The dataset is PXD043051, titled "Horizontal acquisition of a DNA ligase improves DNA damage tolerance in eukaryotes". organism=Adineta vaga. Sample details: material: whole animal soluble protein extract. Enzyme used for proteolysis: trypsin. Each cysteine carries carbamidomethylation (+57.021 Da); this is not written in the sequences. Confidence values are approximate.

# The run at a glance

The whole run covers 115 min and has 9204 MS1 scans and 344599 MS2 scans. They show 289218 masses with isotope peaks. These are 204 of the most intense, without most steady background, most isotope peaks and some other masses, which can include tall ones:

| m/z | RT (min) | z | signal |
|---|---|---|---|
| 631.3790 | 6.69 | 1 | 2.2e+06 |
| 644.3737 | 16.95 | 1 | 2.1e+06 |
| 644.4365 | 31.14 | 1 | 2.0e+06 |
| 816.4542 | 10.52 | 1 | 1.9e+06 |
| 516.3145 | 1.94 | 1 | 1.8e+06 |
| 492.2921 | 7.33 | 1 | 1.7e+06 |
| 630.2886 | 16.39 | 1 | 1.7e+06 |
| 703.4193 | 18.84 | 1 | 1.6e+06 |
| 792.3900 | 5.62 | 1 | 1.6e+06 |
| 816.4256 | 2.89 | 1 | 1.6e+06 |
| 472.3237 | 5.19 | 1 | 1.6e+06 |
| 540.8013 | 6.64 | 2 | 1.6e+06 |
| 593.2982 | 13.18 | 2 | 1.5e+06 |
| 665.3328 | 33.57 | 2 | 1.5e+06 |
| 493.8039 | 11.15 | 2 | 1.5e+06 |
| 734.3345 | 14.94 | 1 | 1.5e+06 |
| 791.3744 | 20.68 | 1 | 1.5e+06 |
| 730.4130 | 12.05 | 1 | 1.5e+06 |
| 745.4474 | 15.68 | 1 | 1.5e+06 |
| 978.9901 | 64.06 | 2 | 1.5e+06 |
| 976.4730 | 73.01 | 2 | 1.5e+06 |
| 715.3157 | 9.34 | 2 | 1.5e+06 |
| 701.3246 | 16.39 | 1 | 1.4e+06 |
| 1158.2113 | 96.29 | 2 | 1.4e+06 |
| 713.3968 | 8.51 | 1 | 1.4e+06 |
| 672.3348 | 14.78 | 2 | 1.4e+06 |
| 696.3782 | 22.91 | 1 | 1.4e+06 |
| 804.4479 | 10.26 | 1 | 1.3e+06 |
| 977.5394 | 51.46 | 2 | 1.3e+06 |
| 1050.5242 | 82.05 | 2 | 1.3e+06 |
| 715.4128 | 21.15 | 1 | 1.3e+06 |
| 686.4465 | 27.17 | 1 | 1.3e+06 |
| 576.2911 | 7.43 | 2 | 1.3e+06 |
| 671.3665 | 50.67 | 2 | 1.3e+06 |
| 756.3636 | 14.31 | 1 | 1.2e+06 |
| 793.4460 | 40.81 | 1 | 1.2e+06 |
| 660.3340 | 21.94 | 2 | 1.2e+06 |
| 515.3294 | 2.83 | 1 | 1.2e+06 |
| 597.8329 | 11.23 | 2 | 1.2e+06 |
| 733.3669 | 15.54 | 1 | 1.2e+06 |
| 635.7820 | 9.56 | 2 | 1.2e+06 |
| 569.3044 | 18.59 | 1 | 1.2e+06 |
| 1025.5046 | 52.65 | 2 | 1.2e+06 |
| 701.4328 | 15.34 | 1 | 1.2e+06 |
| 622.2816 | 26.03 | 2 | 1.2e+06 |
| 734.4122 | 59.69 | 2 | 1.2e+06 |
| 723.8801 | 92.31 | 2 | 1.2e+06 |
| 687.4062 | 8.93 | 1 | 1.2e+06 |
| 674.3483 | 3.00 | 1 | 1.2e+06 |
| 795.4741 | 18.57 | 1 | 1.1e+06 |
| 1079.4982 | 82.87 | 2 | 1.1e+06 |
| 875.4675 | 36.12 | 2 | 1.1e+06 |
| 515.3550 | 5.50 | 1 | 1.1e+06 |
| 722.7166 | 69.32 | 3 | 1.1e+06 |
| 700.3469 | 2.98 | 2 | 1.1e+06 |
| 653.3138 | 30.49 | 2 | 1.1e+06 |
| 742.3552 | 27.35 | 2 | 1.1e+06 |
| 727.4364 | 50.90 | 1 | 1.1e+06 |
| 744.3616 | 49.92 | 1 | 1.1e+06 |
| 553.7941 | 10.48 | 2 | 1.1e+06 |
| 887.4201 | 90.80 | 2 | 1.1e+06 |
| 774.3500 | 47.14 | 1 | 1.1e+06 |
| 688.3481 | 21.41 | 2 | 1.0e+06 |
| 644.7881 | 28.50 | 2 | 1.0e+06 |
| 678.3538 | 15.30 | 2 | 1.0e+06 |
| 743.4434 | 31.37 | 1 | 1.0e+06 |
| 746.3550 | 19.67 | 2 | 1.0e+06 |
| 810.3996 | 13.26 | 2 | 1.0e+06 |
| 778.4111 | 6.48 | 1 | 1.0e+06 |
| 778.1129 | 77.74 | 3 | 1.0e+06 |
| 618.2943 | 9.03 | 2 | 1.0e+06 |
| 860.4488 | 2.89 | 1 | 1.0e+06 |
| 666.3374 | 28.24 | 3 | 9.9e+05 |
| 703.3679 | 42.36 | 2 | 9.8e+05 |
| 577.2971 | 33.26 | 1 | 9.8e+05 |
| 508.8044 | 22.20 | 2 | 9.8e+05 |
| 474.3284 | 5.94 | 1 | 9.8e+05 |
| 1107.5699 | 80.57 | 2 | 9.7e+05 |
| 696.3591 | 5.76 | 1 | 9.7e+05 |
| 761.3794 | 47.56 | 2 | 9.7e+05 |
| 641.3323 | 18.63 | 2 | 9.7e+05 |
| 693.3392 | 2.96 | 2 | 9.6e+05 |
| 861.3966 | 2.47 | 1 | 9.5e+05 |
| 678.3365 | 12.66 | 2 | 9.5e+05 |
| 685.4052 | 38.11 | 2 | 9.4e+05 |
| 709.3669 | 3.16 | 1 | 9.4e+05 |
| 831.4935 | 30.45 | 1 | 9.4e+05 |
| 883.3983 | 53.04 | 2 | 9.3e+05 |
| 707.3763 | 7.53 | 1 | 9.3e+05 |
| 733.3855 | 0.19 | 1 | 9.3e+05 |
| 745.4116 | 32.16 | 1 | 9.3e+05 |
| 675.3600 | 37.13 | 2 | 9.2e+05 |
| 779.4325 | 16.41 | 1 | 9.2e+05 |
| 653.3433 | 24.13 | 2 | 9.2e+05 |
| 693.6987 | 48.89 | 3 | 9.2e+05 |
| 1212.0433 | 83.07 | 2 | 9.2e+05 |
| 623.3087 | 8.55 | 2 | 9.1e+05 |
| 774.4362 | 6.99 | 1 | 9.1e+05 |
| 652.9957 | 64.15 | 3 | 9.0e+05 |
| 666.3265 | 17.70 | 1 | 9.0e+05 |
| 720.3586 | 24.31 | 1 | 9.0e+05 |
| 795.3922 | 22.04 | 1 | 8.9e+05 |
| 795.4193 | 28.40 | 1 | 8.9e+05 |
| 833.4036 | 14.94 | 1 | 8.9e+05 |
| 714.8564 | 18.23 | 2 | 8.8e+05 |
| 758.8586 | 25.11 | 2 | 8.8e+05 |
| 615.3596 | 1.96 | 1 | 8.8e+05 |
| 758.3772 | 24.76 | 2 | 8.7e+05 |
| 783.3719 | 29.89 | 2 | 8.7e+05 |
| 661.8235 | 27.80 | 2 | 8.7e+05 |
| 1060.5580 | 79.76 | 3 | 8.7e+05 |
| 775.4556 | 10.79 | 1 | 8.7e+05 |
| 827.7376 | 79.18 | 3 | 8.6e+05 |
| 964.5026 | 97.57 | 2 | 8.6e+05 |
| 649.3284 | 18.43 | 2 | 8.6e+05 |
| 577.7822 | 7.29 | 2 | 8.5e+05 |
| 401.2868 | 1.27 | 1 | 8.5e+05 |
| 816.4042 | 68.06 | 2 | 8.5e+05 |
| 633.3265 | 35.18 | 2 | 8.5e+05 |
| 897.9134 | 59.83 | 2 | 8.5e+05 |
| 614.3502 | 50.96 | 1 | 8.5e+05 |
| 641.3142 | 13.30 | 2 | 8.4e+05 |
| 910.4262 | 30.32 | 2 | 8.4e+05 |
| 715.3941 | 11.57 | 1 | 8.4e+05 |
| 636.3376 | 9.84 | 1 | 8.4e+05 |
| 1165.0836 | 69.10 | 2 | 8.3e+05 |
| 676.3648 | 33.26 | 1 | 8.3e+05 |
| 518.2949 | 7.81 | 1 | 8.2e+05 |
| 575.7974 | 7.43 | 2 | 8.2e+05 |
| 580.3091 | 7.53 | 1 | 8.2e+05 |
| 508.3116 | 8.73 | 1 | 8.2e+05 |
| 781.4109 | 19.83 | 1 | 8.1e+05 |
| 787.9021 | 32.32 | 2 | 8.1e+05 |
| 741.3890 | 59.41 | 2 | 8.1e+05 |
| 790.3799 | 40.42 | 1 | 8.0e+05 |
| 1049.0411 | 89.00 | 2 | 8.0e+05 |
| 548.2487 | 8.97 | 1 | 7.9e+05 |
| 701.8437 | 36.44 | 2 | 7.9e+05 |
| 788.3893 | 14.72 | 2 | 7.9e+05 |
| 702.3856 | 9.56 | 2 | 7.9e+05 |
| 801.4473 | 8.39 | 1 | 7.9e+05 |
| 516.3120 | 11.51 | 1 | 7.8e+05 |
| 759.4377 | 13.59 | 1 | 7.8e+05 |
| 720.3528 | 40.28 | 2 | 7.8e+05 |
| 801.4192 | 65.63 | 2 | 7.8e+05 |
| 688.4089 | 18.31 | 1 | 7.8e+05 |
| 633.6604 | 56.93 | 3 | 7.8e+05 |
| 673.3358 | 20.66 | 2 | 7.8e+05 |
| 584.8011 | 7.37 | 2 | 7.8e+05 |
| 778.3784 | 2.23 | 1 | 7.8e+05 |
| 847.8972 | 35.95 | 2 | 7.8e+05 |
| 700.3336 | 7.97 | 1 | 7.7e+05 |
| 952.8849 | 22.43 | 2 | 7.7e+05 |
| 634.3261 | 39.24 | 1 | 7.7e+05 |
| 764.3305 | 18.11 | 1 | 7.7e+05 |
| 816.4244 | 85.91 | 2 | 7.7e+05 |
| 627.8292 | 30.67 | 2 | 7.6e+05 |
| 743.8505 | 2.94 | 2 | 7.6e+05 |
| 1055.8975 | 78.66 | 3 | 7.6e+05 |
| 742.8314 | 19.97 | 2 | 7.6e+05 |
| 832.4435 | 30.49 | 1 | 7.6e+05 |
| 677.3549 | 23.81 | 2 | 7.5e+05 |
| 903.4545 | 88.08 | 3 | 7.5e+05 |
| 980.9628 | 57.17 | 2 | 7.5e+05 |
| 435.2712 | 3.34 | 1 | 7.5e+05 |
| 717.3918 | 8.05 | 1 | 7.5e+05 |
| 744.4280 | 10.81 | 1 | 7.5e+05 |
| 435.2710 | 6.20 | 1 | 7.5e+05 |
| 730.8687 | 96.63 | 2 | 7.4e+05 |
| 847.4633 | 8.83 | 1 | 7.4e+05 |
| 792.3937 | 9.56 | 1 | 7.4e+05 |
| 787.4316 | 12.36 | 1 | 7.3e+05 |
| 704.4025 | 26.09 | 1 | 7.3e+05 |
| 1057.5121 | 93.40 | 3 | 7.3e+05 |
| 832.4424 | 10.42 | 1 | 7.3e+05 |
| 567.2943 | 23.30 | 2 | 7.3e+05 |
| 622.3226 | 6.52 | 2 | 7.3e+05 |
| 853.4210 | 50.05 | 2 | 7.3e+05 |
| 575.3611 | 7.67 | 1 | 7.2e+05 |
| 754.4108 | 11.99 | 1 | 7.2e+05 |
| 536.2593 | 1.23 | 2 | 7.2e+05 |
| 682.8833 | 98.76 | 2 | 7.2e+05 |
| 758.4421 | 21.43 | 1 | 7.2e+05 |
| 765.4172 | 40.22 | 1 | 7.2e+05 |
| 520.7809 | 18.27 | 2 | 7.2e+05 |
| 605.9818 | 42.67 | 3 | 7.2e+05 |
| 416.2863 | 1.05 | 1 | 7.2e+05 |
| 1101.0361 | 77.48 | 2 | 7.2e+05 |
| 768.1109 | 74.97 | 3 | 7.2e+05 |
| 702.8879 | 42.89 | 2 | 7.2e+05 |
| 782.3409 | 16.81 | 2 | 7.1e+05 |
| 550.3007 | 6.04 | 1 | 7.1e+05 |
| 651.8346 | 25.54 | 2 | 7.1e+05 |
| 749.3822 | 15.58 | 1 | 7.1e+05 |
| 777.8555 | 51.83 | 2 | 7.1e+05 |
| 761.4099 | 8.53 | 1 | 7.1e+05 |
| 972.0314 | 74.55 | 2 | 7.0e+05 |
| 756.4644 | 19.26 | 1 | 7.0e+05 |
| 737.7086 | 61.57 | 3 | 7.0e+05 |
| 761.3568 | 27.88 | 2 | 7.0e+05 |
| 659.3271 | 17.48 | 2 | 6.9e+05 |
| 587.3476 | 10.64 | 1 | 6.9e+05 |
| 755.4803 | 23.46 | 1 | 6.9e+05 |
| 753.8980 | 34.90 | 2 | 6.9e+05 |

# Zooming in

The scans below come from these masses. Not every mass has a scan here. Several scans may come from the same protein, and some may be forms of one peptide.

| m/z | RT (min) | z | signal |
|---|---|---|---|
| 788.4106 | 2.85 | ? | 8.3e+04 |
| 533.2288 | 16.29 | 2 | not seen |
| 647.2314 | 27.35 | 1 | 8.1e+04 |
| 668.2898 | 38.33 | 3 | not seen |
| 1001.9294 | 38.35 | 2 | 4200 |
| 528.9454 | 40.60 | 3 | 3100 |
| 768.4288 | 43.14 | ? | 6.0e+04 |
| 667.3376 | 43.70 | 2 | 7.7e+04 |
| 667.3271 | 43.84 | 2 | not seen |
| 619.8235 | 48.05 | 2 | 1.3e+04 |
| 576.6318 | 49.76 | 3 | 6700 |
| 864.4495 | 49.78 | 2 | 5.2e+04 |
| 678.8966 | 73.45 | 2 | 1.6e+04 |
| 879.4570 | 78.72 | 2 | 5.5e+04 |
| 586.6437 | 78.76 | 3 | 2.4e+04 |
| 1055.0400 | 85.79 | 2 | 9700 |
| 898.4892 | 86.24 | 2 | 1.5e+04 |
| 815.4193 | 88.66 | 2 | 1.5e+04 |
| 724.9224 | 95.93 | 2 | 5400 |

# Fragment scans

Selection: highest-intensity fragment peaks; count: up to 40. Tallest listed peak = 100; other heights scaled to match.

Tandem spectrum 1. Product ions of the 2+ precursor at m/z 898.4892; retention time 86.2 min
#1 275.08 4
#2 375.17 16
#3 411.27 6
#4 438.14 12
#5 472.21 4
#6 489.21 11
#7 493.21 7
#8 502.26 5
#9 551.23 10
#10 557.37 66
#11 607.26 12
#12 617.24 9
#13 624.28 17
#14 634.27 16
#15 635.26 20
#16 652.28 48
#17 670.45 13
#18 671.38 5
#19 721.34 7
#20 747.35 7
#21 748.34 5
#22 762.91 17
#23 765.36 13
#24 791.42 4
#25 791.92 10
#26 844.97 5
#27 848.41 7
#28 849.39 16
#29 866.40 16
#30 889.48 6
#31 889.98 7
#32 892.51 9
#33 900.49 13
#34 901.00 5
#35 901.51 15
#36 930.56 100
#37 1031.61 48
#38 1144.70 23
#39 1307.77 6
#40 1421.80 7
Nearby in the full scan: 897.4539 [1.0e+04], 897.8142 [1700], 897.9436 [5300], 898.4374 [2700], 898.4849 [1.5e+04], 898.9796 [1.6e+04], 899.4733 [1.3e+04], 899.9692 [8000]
Likeliest peptide: TLCNYLTPYLPSIIK
Conf.: confident, 99%
Next best: none found
Peak assignments:
y5 557.37
y6 670.45
y8 930.56
y9 1031.61
y10 1144.70
y11 1307.77
y12 1421.80
y13(2+) 791.42
b3 375.17
b4 489.21
b5 652.28
b6 765.36
b7 866.40
b5-H2O 634.27
b5-NH3 635.26
b6-H2O 747.35
b6-NH3 748.34
b7-NH3 849.39
a5 624.28
p-H2O(2+) 889.48
p-NH3(2+) 889.98
int(CN) 275.08
int(CNY) 438.14
int(LCNY) 551.23
int(PYLPSI) 671.38

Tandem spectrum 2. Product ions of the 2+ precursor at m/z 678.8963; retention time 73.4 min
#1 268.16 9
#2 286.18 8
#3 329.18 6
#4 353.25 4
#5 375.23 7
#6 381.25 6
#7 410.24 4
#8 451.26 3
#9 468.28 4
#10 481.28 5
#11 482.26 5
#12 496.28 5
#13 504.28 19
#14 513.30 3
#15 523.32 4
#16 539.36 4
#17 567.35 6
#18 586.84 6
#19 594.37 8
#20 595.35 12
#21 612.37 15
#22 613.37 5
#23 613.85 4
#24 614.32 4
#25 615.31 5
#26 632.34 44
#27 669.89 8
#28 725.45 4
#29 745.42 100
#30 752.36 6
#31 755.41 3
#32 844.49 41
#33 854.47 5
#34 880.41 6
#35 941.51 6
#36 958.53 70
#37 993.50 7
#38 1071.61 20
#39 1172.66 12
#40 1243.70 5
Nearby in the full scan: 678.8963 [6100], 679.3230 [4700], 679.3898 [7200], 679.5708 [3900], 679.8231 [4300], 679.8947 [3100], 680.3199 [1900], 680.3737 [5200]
Likeliest peptide: LATLNVLQELSR
Conf.: confident, 99%
Next best: none found
Peak assignments:
y3 375.23
y4 504.28
y5 632.34
y6 745.42
y7 844.49
y8 958.53
y9 1071.61
y10 1172.66
y10(2+) 586.84
y11 1243.70
b3 286.18
b5 513.30
b6 612.37
b7 725.45
y5-H2O 614.32
y5-NH3 615.31
y8-NH3 941.51
y11-NH3(2+) 613.85
b3-H2O 268.16
b4-H2O 381.25
b5-NH3 496.28
b6-H2O 594.37
b6-NH3 595.35
p-H2O(2+) 669.89
int(TLN) 329.18

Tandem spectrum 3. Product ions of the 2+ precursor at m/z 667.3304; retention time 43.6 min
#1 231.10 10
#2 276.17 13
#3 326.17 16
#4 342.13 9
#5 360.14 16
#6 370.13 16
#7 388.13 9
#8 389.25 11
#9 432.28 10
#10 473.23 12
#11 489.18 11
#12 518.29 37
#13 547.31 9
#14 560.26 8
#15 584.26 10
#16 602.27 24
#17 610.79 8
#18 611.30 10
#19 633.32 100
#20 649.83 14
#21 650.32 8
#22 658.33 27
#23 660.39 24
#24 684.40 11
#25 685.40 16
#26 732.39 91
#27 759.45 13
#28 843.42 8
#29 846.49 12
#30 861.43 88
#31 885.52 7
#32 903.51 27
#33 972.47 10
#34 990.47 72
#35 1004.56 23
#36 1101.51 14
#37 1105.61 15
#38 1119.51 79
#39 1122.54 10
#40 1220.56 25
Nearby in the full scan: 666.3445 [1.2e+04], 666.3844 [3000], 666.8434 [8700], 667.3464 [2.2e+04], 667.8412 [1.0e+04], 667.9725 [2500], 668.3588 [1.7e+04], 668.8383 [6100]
Likeliest peptide: LTEEEVDELTR
Conf.: confident, 99%
Next best: none found
Peak assignments:
y2 276.17
y3 389.25
y4 518.29
y5 633.32
y6 732.39
y7 861.43
y8 990.47
y9 1119.51
y9(2+) 560.26
y10 1220.56
y10(2+) 610.79
b4 473.23
b5 602.27
y7-H2O 843.42
y8-H2O 972.47
y9-H2O 1101.51
b3-H2O 326.17
b5-H2O 584.26
p-H2O(2+) 658.33
int(TE) 231.10
int(TEE-H2O) 342.13
int(TEE) 360.14
int(EEE-H2O) 370.13
int(EEE) 388.13
int(TEEE) 489.18
y10(2+) isotope 611.30

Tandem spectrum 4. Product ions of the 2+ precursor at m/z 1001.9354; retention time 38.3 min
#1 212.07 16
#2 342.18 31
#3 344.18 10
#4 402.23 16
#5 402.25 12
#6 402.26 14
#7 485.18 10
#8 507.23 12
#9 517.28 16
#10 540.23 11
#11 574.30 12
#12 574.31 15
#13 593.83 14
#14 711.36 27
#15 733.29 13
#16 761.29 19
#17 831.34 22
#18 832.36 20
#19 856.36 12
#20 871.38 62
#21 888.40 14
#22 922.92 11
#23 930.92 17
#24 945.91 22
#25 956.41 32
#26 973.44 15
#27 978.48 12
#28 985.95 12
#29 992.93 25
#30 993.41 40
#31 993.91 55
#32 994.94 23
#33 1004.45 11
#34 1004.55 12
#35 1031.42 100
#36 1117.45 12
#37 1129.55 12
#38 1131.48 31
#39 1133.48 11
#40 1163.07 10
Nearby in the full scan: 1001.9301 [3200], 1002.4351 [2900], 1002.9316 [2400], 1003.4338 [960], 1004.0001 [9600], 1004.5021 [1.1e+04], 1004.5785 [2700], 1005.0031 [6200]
Likeliest peptide: NNLCEEIVCCHGDQVR
Conf.: fairly confident, 90%
Next best: none found
Peak assignments:
y3 402.25
y4 517.28
y5 574.30
y6 711.36
y7 871.38
y8 1031.42
y13(2+) 831.34
b3 342.18
b2-NH3 212.07
b4-NH3 485.18
b7-NH3 856.36
p-H2O(2+) 992.93
p-NH3(2+) 993.41
p-NH3(2+) isotope 993.91

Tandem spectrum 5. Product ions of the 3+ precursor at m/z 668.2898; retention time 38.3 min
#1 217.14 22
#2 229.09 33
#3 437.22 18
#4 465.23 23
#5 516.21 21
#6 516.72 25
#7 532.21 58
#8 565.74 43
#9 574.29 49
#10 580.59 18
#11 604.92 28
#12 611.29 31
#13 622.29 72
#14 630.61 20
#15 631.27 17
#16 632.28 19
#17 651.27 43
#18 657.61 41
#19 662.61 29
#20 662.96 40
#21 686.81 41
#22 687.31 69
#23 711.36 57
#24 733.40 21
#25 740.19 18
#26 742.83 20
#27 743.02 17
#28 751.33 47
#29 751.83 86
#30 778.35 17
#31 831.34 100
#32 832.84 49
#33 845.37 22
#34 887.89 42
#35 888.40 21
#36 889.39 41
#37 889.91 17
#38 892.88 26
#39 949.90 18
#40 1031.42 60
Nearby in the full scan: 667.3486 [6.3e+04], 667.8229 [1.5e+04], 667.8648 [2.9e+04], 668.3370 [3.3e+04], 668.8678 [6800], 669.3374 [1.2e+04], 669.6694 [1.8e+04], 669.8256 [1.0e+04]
The same neutral mass as scan 4, in a different charge state and at about the same time. The peaks in common include scan 4's y5, y6, y8 and y13(2+).
Likeliest peptide: NNLCEEIVCCHGDQVR
Conf.: confident, 99%
Next best: none found
Peak assignments:
y5 574.29
y6 711.36
y8 1031.42
y8(2+) 516.21
y9(2+) 565.74
y10(2+) 622.29
y11(2+) 686.81
y12(2+) 751.33
y13(2+) 831.34
y14(2+) 887.89
b2 229.09
p-NH3(3+) 662.61
int(LCEE) 532.21

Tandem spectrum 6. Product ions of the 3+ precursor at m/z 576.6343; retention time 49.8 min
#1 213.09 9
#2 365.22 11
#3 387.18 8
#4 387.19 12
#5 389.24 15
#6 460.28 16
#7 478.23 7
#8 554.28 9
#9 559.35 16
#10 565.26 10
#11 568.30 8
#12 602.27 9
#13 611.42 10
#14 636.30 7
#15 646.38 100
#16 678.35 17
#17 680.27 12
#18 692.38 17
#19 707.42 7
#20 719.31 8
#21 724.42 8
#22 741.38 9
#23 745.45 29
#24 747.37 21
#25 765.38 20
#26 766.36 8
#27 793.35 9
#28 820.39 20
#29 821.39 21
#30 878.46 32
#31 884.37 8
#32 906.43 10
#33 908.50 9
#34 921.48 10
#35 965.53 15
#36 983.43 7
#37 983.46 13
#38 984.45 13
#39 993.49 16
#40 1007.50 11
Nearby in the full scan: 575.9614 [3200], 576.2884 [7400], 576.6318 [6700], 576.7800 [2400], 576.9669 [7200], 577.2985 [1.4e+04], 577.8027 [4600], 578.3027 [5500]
Likeliest peptide: VFDKDGTGYVSVAELK
Conf.: confident, 99%
Next best: none found
Peak assignments:
y3 389.24
y4 460.28
y5 559.35
y6 646.38
y7 745.45
y8 908.50
y9 965.53
y14(2+) 741.38
b8 820.39
b9 983.46

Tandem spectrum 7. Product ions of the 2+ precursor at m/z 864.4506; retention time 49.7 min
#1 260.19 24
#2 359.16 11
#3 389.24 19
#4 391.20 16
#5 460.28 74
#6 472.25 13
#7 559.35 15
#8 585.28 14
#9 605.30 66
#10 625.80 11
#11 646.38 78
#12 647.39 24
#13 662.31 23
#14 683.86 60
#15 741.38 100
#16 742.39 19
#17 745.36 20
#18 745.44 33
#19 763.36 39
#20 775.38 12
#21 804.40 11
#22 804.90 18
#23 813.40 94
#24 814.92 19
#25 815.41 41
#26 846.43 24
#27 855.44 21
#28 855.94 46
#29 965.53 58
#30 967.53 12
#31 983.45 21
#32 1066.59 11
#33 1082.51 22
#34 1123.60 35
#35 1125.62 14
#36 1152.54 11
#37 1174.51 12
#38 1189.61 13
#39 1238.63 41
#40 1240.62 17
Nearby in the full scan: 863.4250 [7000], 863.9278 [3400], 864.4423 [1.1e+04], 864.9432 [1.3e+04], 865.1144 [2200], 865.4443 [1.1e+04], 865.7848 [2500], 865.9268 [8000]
Same neutral mass as scan 6, in a different charge state and at about the same time. Recurring here: that scan's b9, y3, y4, y5, y6, y7, y9 and y14(2+).
Likeliest peptide: VFDKDGTGYVSVAELK
Conf.: confident, 99%
Next best: none found
Peak assignments:
y2 260.19
y3 389.24
y4 460.28
y5 559.35
y6 646.38
y7 745.44
y9 965.53
y10 1066.59
y11 1123.60
y12 1238.63
y13(2+) 683.86
y14(2+) 741.38
y15(2+) 814.92
b5 605.30
b6 662.31
b7 763.36
b9 983.45
b10 1082.51
b11(2+) 585.28
b4-H2O 472.25
b7-H2O 745.36
b12-H2O(2+) 625.80
p-H2O(2+) 855.44
p-NH3(2+) 855.94
int(DKD) 359.16
int(FDK) 391.20

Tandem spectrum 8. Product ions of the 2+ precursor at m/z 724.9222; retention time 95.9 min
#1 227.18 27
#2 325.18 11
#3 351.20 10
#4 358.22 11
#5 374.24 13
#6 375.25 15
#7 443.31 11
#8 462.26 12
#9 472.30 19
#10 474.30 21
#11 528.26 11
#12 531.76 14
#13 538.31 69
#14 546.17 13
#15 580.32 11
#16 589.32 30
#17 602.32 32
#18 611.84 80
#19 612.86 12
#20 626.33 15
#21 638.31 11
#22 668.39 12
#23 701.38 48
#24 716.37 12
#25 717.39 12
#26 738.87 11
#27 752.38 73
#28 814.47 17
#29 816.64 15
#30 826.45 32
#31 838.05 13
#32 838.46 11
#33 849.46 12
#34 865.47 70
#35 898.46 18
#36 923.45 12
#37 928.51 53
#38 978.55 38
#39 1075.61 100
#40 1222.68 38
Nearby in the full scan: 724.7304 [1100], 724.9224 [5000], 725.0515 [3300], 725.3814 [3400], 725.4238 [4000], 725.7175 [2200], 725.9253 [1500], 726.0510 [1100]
Likeliest peptide: LLFPILYDVIDK
Conf.: confident, 99%
Next best: none found
Peak assignments:
y4 474.30
y5 589.32
y6 752.38
y7 865.47
y8 978.55
y9 1075.61
y9(2+) 538.31
y10 1222.68
y10(2+) 611.84
y11(2+) 668.39
b2 227.18
b3 374.24
int(PILYD) 602.32

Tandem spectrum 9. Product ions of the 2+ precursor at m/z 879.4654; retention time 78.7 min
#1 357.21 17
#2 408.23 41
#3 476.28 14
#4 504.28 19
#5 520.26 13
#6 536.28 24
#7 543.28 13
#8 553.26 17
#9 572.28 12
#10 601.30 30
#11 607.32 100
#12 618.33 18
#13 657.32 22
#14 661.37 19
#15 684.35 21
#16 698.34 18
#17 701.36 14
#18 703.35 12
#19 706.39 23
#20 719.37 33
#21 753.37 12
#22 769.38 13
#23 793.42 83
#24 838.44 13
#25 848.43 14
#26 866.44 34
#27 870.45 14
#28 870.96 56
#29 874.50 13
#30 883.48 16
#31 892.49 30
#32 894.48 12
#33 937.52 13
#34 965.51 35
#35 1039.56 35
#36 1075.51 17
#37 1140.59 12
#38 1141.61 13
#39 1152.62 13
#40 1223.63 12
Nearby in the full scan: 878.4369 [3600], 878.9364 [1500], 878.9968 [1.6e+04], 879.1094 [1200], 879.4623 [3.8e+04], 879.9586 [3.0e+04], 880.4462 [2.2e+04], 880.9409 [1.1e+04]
Likeliest peptide: KIDFNTFVSVAQNFK
Conf.: confident, 99%
Next best: none found
Peak assignments:
y3 408.23
y4 536.28
y5 607.32
y6 706.39
y7 793.42
y8 892.49
y9 1039.56
y10 1140.59
y12(2+) 701.36
b3 357.21
b4 504.28
b5 618.33
b6 719.37
b7 866.44
b8 965.51
b5-NH3 601.30
b7-H2O 848.43
a4 476.28
a7 838.44
a8 937.52
p-NH3(2+) 870.96

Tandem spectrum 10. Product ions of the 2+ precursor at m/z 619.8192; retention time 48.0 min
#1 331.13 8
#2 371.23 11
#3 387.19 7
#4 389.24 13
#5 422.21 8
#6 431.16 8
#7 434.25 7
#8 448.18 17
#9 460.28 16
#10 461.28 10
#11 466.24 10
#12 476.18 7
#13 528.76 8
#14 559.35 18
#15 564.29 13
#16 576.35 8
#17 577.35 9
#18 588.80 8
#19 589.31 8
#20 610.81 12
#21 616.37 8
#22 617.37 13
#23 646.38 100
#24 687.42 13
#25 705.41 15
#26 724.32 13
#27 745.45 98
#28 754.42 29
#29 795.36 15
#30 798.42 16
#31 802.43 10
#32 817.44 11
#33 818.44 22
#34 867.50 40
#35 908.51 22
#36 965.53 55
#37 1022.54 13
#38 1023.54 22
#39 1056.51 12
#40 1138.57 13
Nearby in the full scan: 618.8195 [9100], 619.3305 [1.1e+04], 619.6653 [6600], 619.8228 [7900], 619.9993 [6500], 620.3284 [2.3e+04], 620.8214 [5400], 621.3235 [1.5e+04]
Against scan 6, the neutral mass is about 489.26 Da lighter. Recurring here: that scan's y3, y4, y5, y6, y7, y8 and y9. Shifted by that mass: that scan's b8 to 331.13 (b4 here).
Likeliest peptide: DGTGYVSVAELK
Conf.: confident, 99%
Next best: none found
Peak assignments:
y3 389.24
y4 460.28
y5 559.35
y6 646.38
y7 745.45
y8 908.51
y9 965.53
b4 331.13
y3-H2O 371.23
b5-H2O 476.18
int(SVAE) 387.19

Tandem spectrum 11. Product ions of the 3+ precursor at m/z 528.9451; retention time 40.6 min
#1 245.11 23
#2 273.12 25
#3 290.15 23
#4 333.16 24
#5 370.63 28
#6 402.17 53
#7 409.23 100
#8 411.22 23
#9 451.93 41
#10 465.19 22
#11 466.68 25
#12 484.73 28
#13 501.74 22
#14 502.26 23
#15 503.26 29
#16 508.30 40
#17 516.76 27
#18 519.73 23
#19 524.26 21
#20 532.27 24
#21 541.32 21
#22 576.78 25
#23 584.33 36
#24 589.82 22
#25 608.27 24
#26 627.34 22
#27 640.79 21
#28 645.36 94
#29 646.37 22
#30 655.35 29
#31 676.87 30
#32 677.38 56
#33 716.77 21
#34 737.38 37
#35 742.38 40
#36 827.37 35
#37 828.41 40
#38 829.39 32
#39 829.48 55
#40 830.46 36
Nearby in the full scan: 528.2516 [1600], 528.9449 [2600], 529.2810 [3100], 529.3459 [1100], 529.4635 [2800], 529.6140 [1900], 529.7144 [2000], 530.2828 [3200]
Likeliest peptide: TMWSHLALHVPHR
Conf.: tentative, 50%
Next best: TMWSHIALHVPHR - tentative, 50%
The I/L forms fit the peaks equally well.
Peak assignments under the best match:
y3 409.23
y4 508.30
y5 645.36
y7 829.48
y11(2+) 676.87
y12(2+) 742.38
b7 827.37

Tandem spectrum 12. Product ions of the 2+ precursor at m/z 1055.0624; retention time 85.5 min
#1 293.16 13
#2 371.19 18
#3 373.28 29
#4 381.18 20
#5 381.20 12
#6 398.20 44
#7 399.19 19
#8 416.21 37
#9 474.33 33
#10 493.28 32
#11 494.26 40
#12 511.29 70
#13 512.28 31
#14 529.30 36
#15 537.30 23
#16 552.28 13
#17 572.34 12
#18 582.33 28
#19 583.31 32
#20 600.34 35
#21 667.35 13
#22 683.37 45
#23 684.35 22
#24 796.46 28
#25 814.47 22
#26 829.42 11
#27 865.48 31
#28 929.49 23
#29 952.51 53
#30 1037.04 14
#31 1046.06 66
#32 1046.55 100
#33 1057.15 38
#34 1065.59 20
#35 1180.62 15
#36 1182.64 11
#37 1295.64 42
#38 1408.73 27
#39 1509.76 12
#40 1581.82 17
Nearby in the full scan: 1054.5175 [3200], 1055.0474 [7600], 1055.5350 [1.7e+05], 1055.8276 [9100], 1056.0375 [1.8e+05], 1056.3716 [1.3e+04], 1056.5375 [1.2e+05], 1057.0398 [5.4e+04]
Likeliest peptide: QSLSIATLDDLSNNYTLLK
Conf.: confident, 99%
Next best: none found
Peak assignments:
y3 373.28
y4 474.33
y7 865.48
y8 952.51
y9 1065.59
y10 1180.62
y11 1295.64
y12 1408.73
b4 416.21
b5 529.30
b6 600.34
b8 814.47
b9 929.49
b4-H2O 398.20
b4-NH3 399.19
b5-H2O 511.29
b6-H2O 582.33
b6-NH3 583.31
b7-H2O 683.37
b7-NH3 684.35
b8-H2O 796.46
a6 572.34
p-H2O(2+) 1046.06
p-NH3(2+) 1046.55

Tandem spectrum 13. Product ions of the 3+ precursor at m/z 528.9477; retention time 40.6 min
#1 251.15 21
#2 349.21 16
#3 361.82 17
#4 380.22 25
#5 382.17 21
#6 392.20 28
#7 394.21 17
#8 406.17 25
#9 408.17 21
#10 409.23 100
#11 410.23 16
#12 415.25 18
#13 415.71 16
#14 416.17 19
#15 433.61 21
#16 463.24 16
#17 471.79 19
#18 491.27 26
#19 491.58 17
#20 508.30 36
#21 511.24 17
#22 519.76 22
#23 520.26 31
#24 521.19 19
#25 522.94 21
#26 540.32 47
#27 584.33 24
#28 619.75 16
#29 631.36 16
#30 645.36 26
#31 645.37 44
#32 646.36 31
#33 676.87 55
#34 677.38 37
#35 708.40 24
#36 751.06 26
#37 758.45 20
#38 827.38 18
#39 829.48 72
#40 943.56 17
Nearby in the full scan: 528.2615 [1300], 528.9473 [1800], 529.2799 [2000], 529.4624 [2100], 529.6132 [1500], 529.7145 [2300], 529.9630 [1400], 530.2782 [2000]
Likeliest peptide: TMWSHLALHVPHR
Conf.: tentative, 50%
Next best: TMWSHIALHVPHR - tentative, 50%
The I/L forms fit the peaks equally well.
Peak assignments under the best match:
y3 409.23
y4 508.30
y5 645.36
y6 758.45
y7 829.48
y7(2+) 415.25
y8(2+) 471.79
y9(2+) 540.32
y11(2+) 676.87
b7 827.38
y3-NH3 392.20
y4-NH3 491.27
p-H2O(3+) 522.94
int(HL) 251.15

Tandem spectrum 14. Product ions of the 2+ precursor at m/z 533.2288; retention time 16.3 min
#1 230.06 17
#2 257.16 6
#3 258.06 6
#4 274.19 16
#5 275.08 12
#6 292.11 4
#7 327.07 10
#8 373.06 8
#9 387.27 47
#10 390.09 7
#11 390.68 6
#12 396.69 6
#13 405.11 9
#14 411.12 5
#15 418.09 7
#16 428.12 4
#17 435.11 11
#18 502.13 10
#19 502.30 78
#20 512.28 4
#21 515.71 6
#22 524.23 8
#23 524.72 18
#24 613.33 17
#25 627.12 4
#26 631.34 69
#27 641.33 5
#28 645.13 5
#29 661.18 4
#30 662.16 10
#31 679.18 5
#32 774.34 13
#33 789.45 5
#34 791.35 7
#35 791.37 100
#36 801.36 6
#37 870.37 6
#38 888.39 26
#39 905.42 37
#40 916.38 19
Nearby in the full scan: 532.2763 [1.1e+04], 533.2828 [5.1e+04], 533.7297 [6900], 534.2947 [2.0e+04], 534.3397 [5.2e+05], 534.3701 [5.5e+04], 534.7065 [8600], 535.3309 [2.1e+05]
Likeliest peptide: CNCEDLVR
Conf.: confident, 99%
Next best: none found
Peak assignments:
y2 274.19
y3 387.27
y4 502.30
y5 631.34
y6 791.37
y7 905.42
b2 275.08
b3 435.11
b5 679.18
y2-NH3 257.16
y5-H2O 613.33
y6-NH3 774.34
y7-NH3 888.39
b2-NH3 258.06
b3-NH3 418.09
b5-H2O 661.18
b5-NH3 662.16
p-H2O(2+) 524.23
p-NH3(2+) 524.72
int(CED) 405.11

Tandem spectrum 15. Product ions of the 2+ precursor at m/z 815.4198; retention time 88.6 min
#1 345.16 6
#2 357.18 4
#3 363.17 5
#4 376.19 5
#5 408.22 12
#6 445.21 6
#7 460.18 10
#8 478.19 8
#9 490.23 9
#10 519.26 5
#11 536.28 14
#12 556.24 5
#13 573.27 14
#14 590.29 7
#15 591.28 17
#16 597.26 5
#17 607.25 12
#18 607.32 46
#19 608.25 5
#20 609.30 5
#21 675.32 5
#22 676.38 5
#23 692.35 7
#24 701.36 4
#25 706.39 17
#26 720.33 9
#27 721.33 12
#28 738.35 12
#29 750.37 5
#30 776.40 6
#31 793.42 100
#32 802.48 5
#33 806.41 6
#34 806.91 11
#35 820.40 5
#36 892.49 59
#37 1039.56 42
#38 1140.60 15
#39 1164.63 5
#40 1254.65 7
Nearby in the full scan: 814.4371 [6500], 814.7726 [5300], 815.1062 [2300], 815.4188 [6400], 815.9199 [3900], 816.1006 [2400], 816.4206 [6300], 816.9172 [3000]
Against scan 9, this peptide measures about 128.09 Da lighter. Shared peaks include that scan's y4, y5, y6, y7, y8, y9, y10 and y12(2+). Moved by the same mass: that scan's b4 to 376.19 (b3 here), b5 to 490.23 (b4 here), b6 to 591.28 (b5 here), b7 to 738.35 (b6 here).
Likeliest peptide: IDFNTFVSVAQNFK
Conf.: confident, 99%
Next best: none found
Peak assignments:
y3 408.22
y4 536.28
y5 607.32
y6 706.39
y7 793.42
y8 892.49
y9 1039.56
y10 1140.60
y11 1254.65
y12(2+) 701.36
b3 376.19
b4 490.23
b5 591.28
b6 738.35
y4-NH3 519.26
y5-NH3 590.29
y7-NH3 776.40
y13-NH3(2+) 750.37
b5-H2O 573.27
b6-H2O 720.33
p-H2O(2+) 806.41
p-NH3(2+) 806.91
int(FNT-H2O) 345.16
int(FNT) 363.17
int(DFNT) 478.19

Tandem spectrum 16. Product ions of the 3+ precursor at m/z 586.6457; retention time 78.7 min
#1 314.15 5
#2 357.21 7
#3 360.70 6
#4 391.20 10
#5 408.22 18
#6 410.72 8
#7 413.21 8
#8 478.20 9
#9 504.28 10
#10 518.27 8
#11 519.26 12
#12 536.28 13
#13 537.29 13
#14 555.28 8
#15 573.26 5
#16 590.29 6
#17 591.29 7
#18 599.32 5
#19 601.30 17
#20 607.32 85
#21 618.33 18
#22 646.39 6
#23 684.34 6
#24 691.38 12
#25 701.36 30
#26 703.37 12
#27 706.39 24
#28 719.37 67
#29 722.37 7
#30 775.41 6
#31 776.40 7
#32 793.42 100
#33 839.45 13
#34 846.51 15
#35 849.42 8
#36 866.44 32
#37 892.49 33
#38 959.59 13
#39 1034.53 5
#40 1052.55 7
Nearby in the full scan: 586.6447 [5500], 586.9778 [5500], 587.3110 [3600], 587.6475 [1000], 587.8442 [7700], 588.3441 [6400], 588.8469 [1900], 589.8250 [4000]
The same neutral mass as scan 9, in a different charge state and at about the same time. Shared peaks include scan 9's b7, y3, y4, y5, y6, y7, y8 and y12(2+).
Likeliest peptide: KIDFNTFVSVAQNFK
Conf.: confident, 99%
Next best: none found
Peak assignments:
y3 408.22
y4 536.28
y5 607.32
y6 706.39
y7 793.42
y8 892.49
y12(2+) 701.36
b3 357.21
b4 504.28
b5 618.33
b6 719.37
b7 866.44
b9 1052.55
y3-NH3 391.20
y4-H2O 518.27
y4-NH3 519.26
y5-NH3 590.29
y7-H2O 775.41
y7-NH3 776.40
b5-NH3 601.30
b7-NH3 849.42
b9-H2O 1034.53
a6 691.38
int(VAQN) 413.21
int(DFNT) 478.20

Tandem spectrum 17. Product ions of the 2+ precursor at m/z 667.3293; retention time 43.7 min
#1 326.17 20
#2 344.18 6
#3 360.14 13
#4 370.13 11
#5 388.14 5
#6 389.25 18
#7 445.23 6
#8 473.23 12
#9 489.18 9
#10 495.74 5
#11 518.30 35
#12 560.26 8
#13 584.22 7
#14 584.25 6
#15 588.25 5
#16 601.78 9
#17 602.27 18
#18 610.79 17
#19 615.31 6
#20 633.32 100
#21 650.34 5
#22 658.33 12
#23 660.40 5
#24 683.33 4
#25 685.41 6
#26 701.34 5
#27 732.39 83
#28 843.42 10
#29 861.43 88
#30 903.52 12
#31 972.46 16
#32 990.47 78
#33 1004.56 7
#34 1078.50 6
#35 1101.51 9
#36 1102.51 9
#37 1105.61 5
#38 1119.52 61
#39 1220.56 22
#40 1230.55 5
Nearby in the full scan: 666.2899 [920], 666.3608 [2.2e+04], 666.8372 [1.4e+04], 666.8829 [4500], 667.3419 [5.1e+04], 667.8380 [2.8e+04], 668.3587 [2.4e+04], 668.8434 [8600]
The same precursor as scan 3 and at about the same time. Recurring here: scan 3's y5, y6, y7, y8, y9, y9(2+), y10 and y10(2+).
Likeliest peptide: LTEEEVDELTR
Conf.: confident, 99%
Next best: none found
Peak assignments:
y3 389.25
y4 518.30
y5 633.32
y6 732.39
y7 861.43
y8 990.47
y8(2+) 495.74
y9 1119.52
y9(2+) 560.26
y10 1220.56
y10(2+) 610.79
b3 344.18
b4 473.23
b5 602.27
b6 701.34
y5-H2O 615.31
y7-H2O 843.42
y8-H2O 972.46
y9-H2O 1101.51
y10-H2O(2+) 601.78
b3-H2O 326.17
b5-H2O 584.25
b6-H2O 683.33
a4 445.23
p-H2O(2+) 658.33
int(TEE) 360.14
int(EEE-H2O) 370.13
int(EEE) 388.14
int(TEEE) 489.18
y9-H2O isotope 1102.51

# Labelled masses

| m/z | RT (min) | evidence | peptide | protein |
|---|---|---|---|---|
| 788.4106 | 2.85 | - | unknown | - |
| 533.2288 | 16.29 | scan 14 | CNCEDLVR | EF-hand domain-containing protein (A0A815LTT1) |
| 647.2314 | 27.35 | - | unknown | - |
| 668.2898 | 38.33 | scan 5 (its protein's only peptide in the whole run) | NNLCEEIVCCHGDQVR | Centrosomal protein of 76 kDa (A0A818LCM3) (rests on one peptide) |
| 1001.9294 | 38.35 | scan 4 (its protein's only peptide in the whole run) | NNLCEEIVCCHGDQVR | Centrosomal protein of 76 kDa (A0A818LCM3) (rests on one peptide) |
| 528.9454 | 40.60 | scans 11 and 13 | TMWSHLALHVPHR (I or L uncertain) | HEAT repeat-containing protein 1 (A0A813RQK7) |
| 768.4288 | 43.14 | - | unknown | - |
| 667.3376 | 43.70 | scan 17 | LTEEEVDELTR | EF-hand domain-containing protein (A0A815LTT1) |
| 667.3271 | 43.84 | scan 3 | LTEEEVDELTR | EF-hand domain-containing protein (A0A815LTT1) |
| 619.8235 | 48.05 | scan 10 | DGTGYVSVAELK | EF-hand domain-containing protein (A0A815LTT1) |
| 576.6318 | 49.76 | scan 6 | VFDKDGTGYVSVAELK | EF-hand domain-containing protein (A0A815LTT1) |
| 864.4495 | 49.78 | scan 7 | VFDKDGTGYVSVAELK | EF-hand domain-containing protein (A0A815LTT1) |
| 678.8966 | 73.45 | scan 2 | LATLNVLQELSR | a variant or close relative of HEAT repeat-containing protein 1 (A0A813RQK7) |
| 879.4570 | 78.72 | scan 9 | KIDFNTFVSVAQNFK | EF-hand domain-containing protein (A0A815LTT1) |
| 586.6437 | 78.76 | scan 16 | KIDFNTFVSVAQNFK | EF-hand domain-containing protein (A0A815LTT1) |
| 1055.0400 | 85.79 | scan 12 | QSLSIATLDDLSNNYTLLK | HEAT repeat-containing protein 1 (A0A813RQK7) |
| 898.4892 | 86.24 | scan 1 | TLCNYLTPYLPSIIK | HEAT repeat-containing protein 1 (A0A813RQK7) |
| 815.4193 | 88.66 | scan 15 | IDFNTFVSVAQNFK | EF-hand domain-containing protein (A0A815LTT1) |
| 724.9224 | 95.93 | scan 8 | LLFPILYDVIDK | HEAT repeat-containing protein 1 (A0A813RQK7) |

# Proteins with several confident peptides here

- Scans 1, 2, 8, 11, 12 and 13: 5 peptides of HEAT repeat-containing protein 1 (BJG266_LOCUS4316, A0A813RQK7, Adineta steineri) or of its close relatives.
- Scans 3, 6, 7, 9, 10, 14, 15, 16 and 17: 6 peptides of EF-hand domain-containing protein (JYZ213_LOCUS38582, A0A815LTT1, Adineta steineri). These scans cover residues 67-81, 97-112, 122-132 and 142-149 of its 156 residues.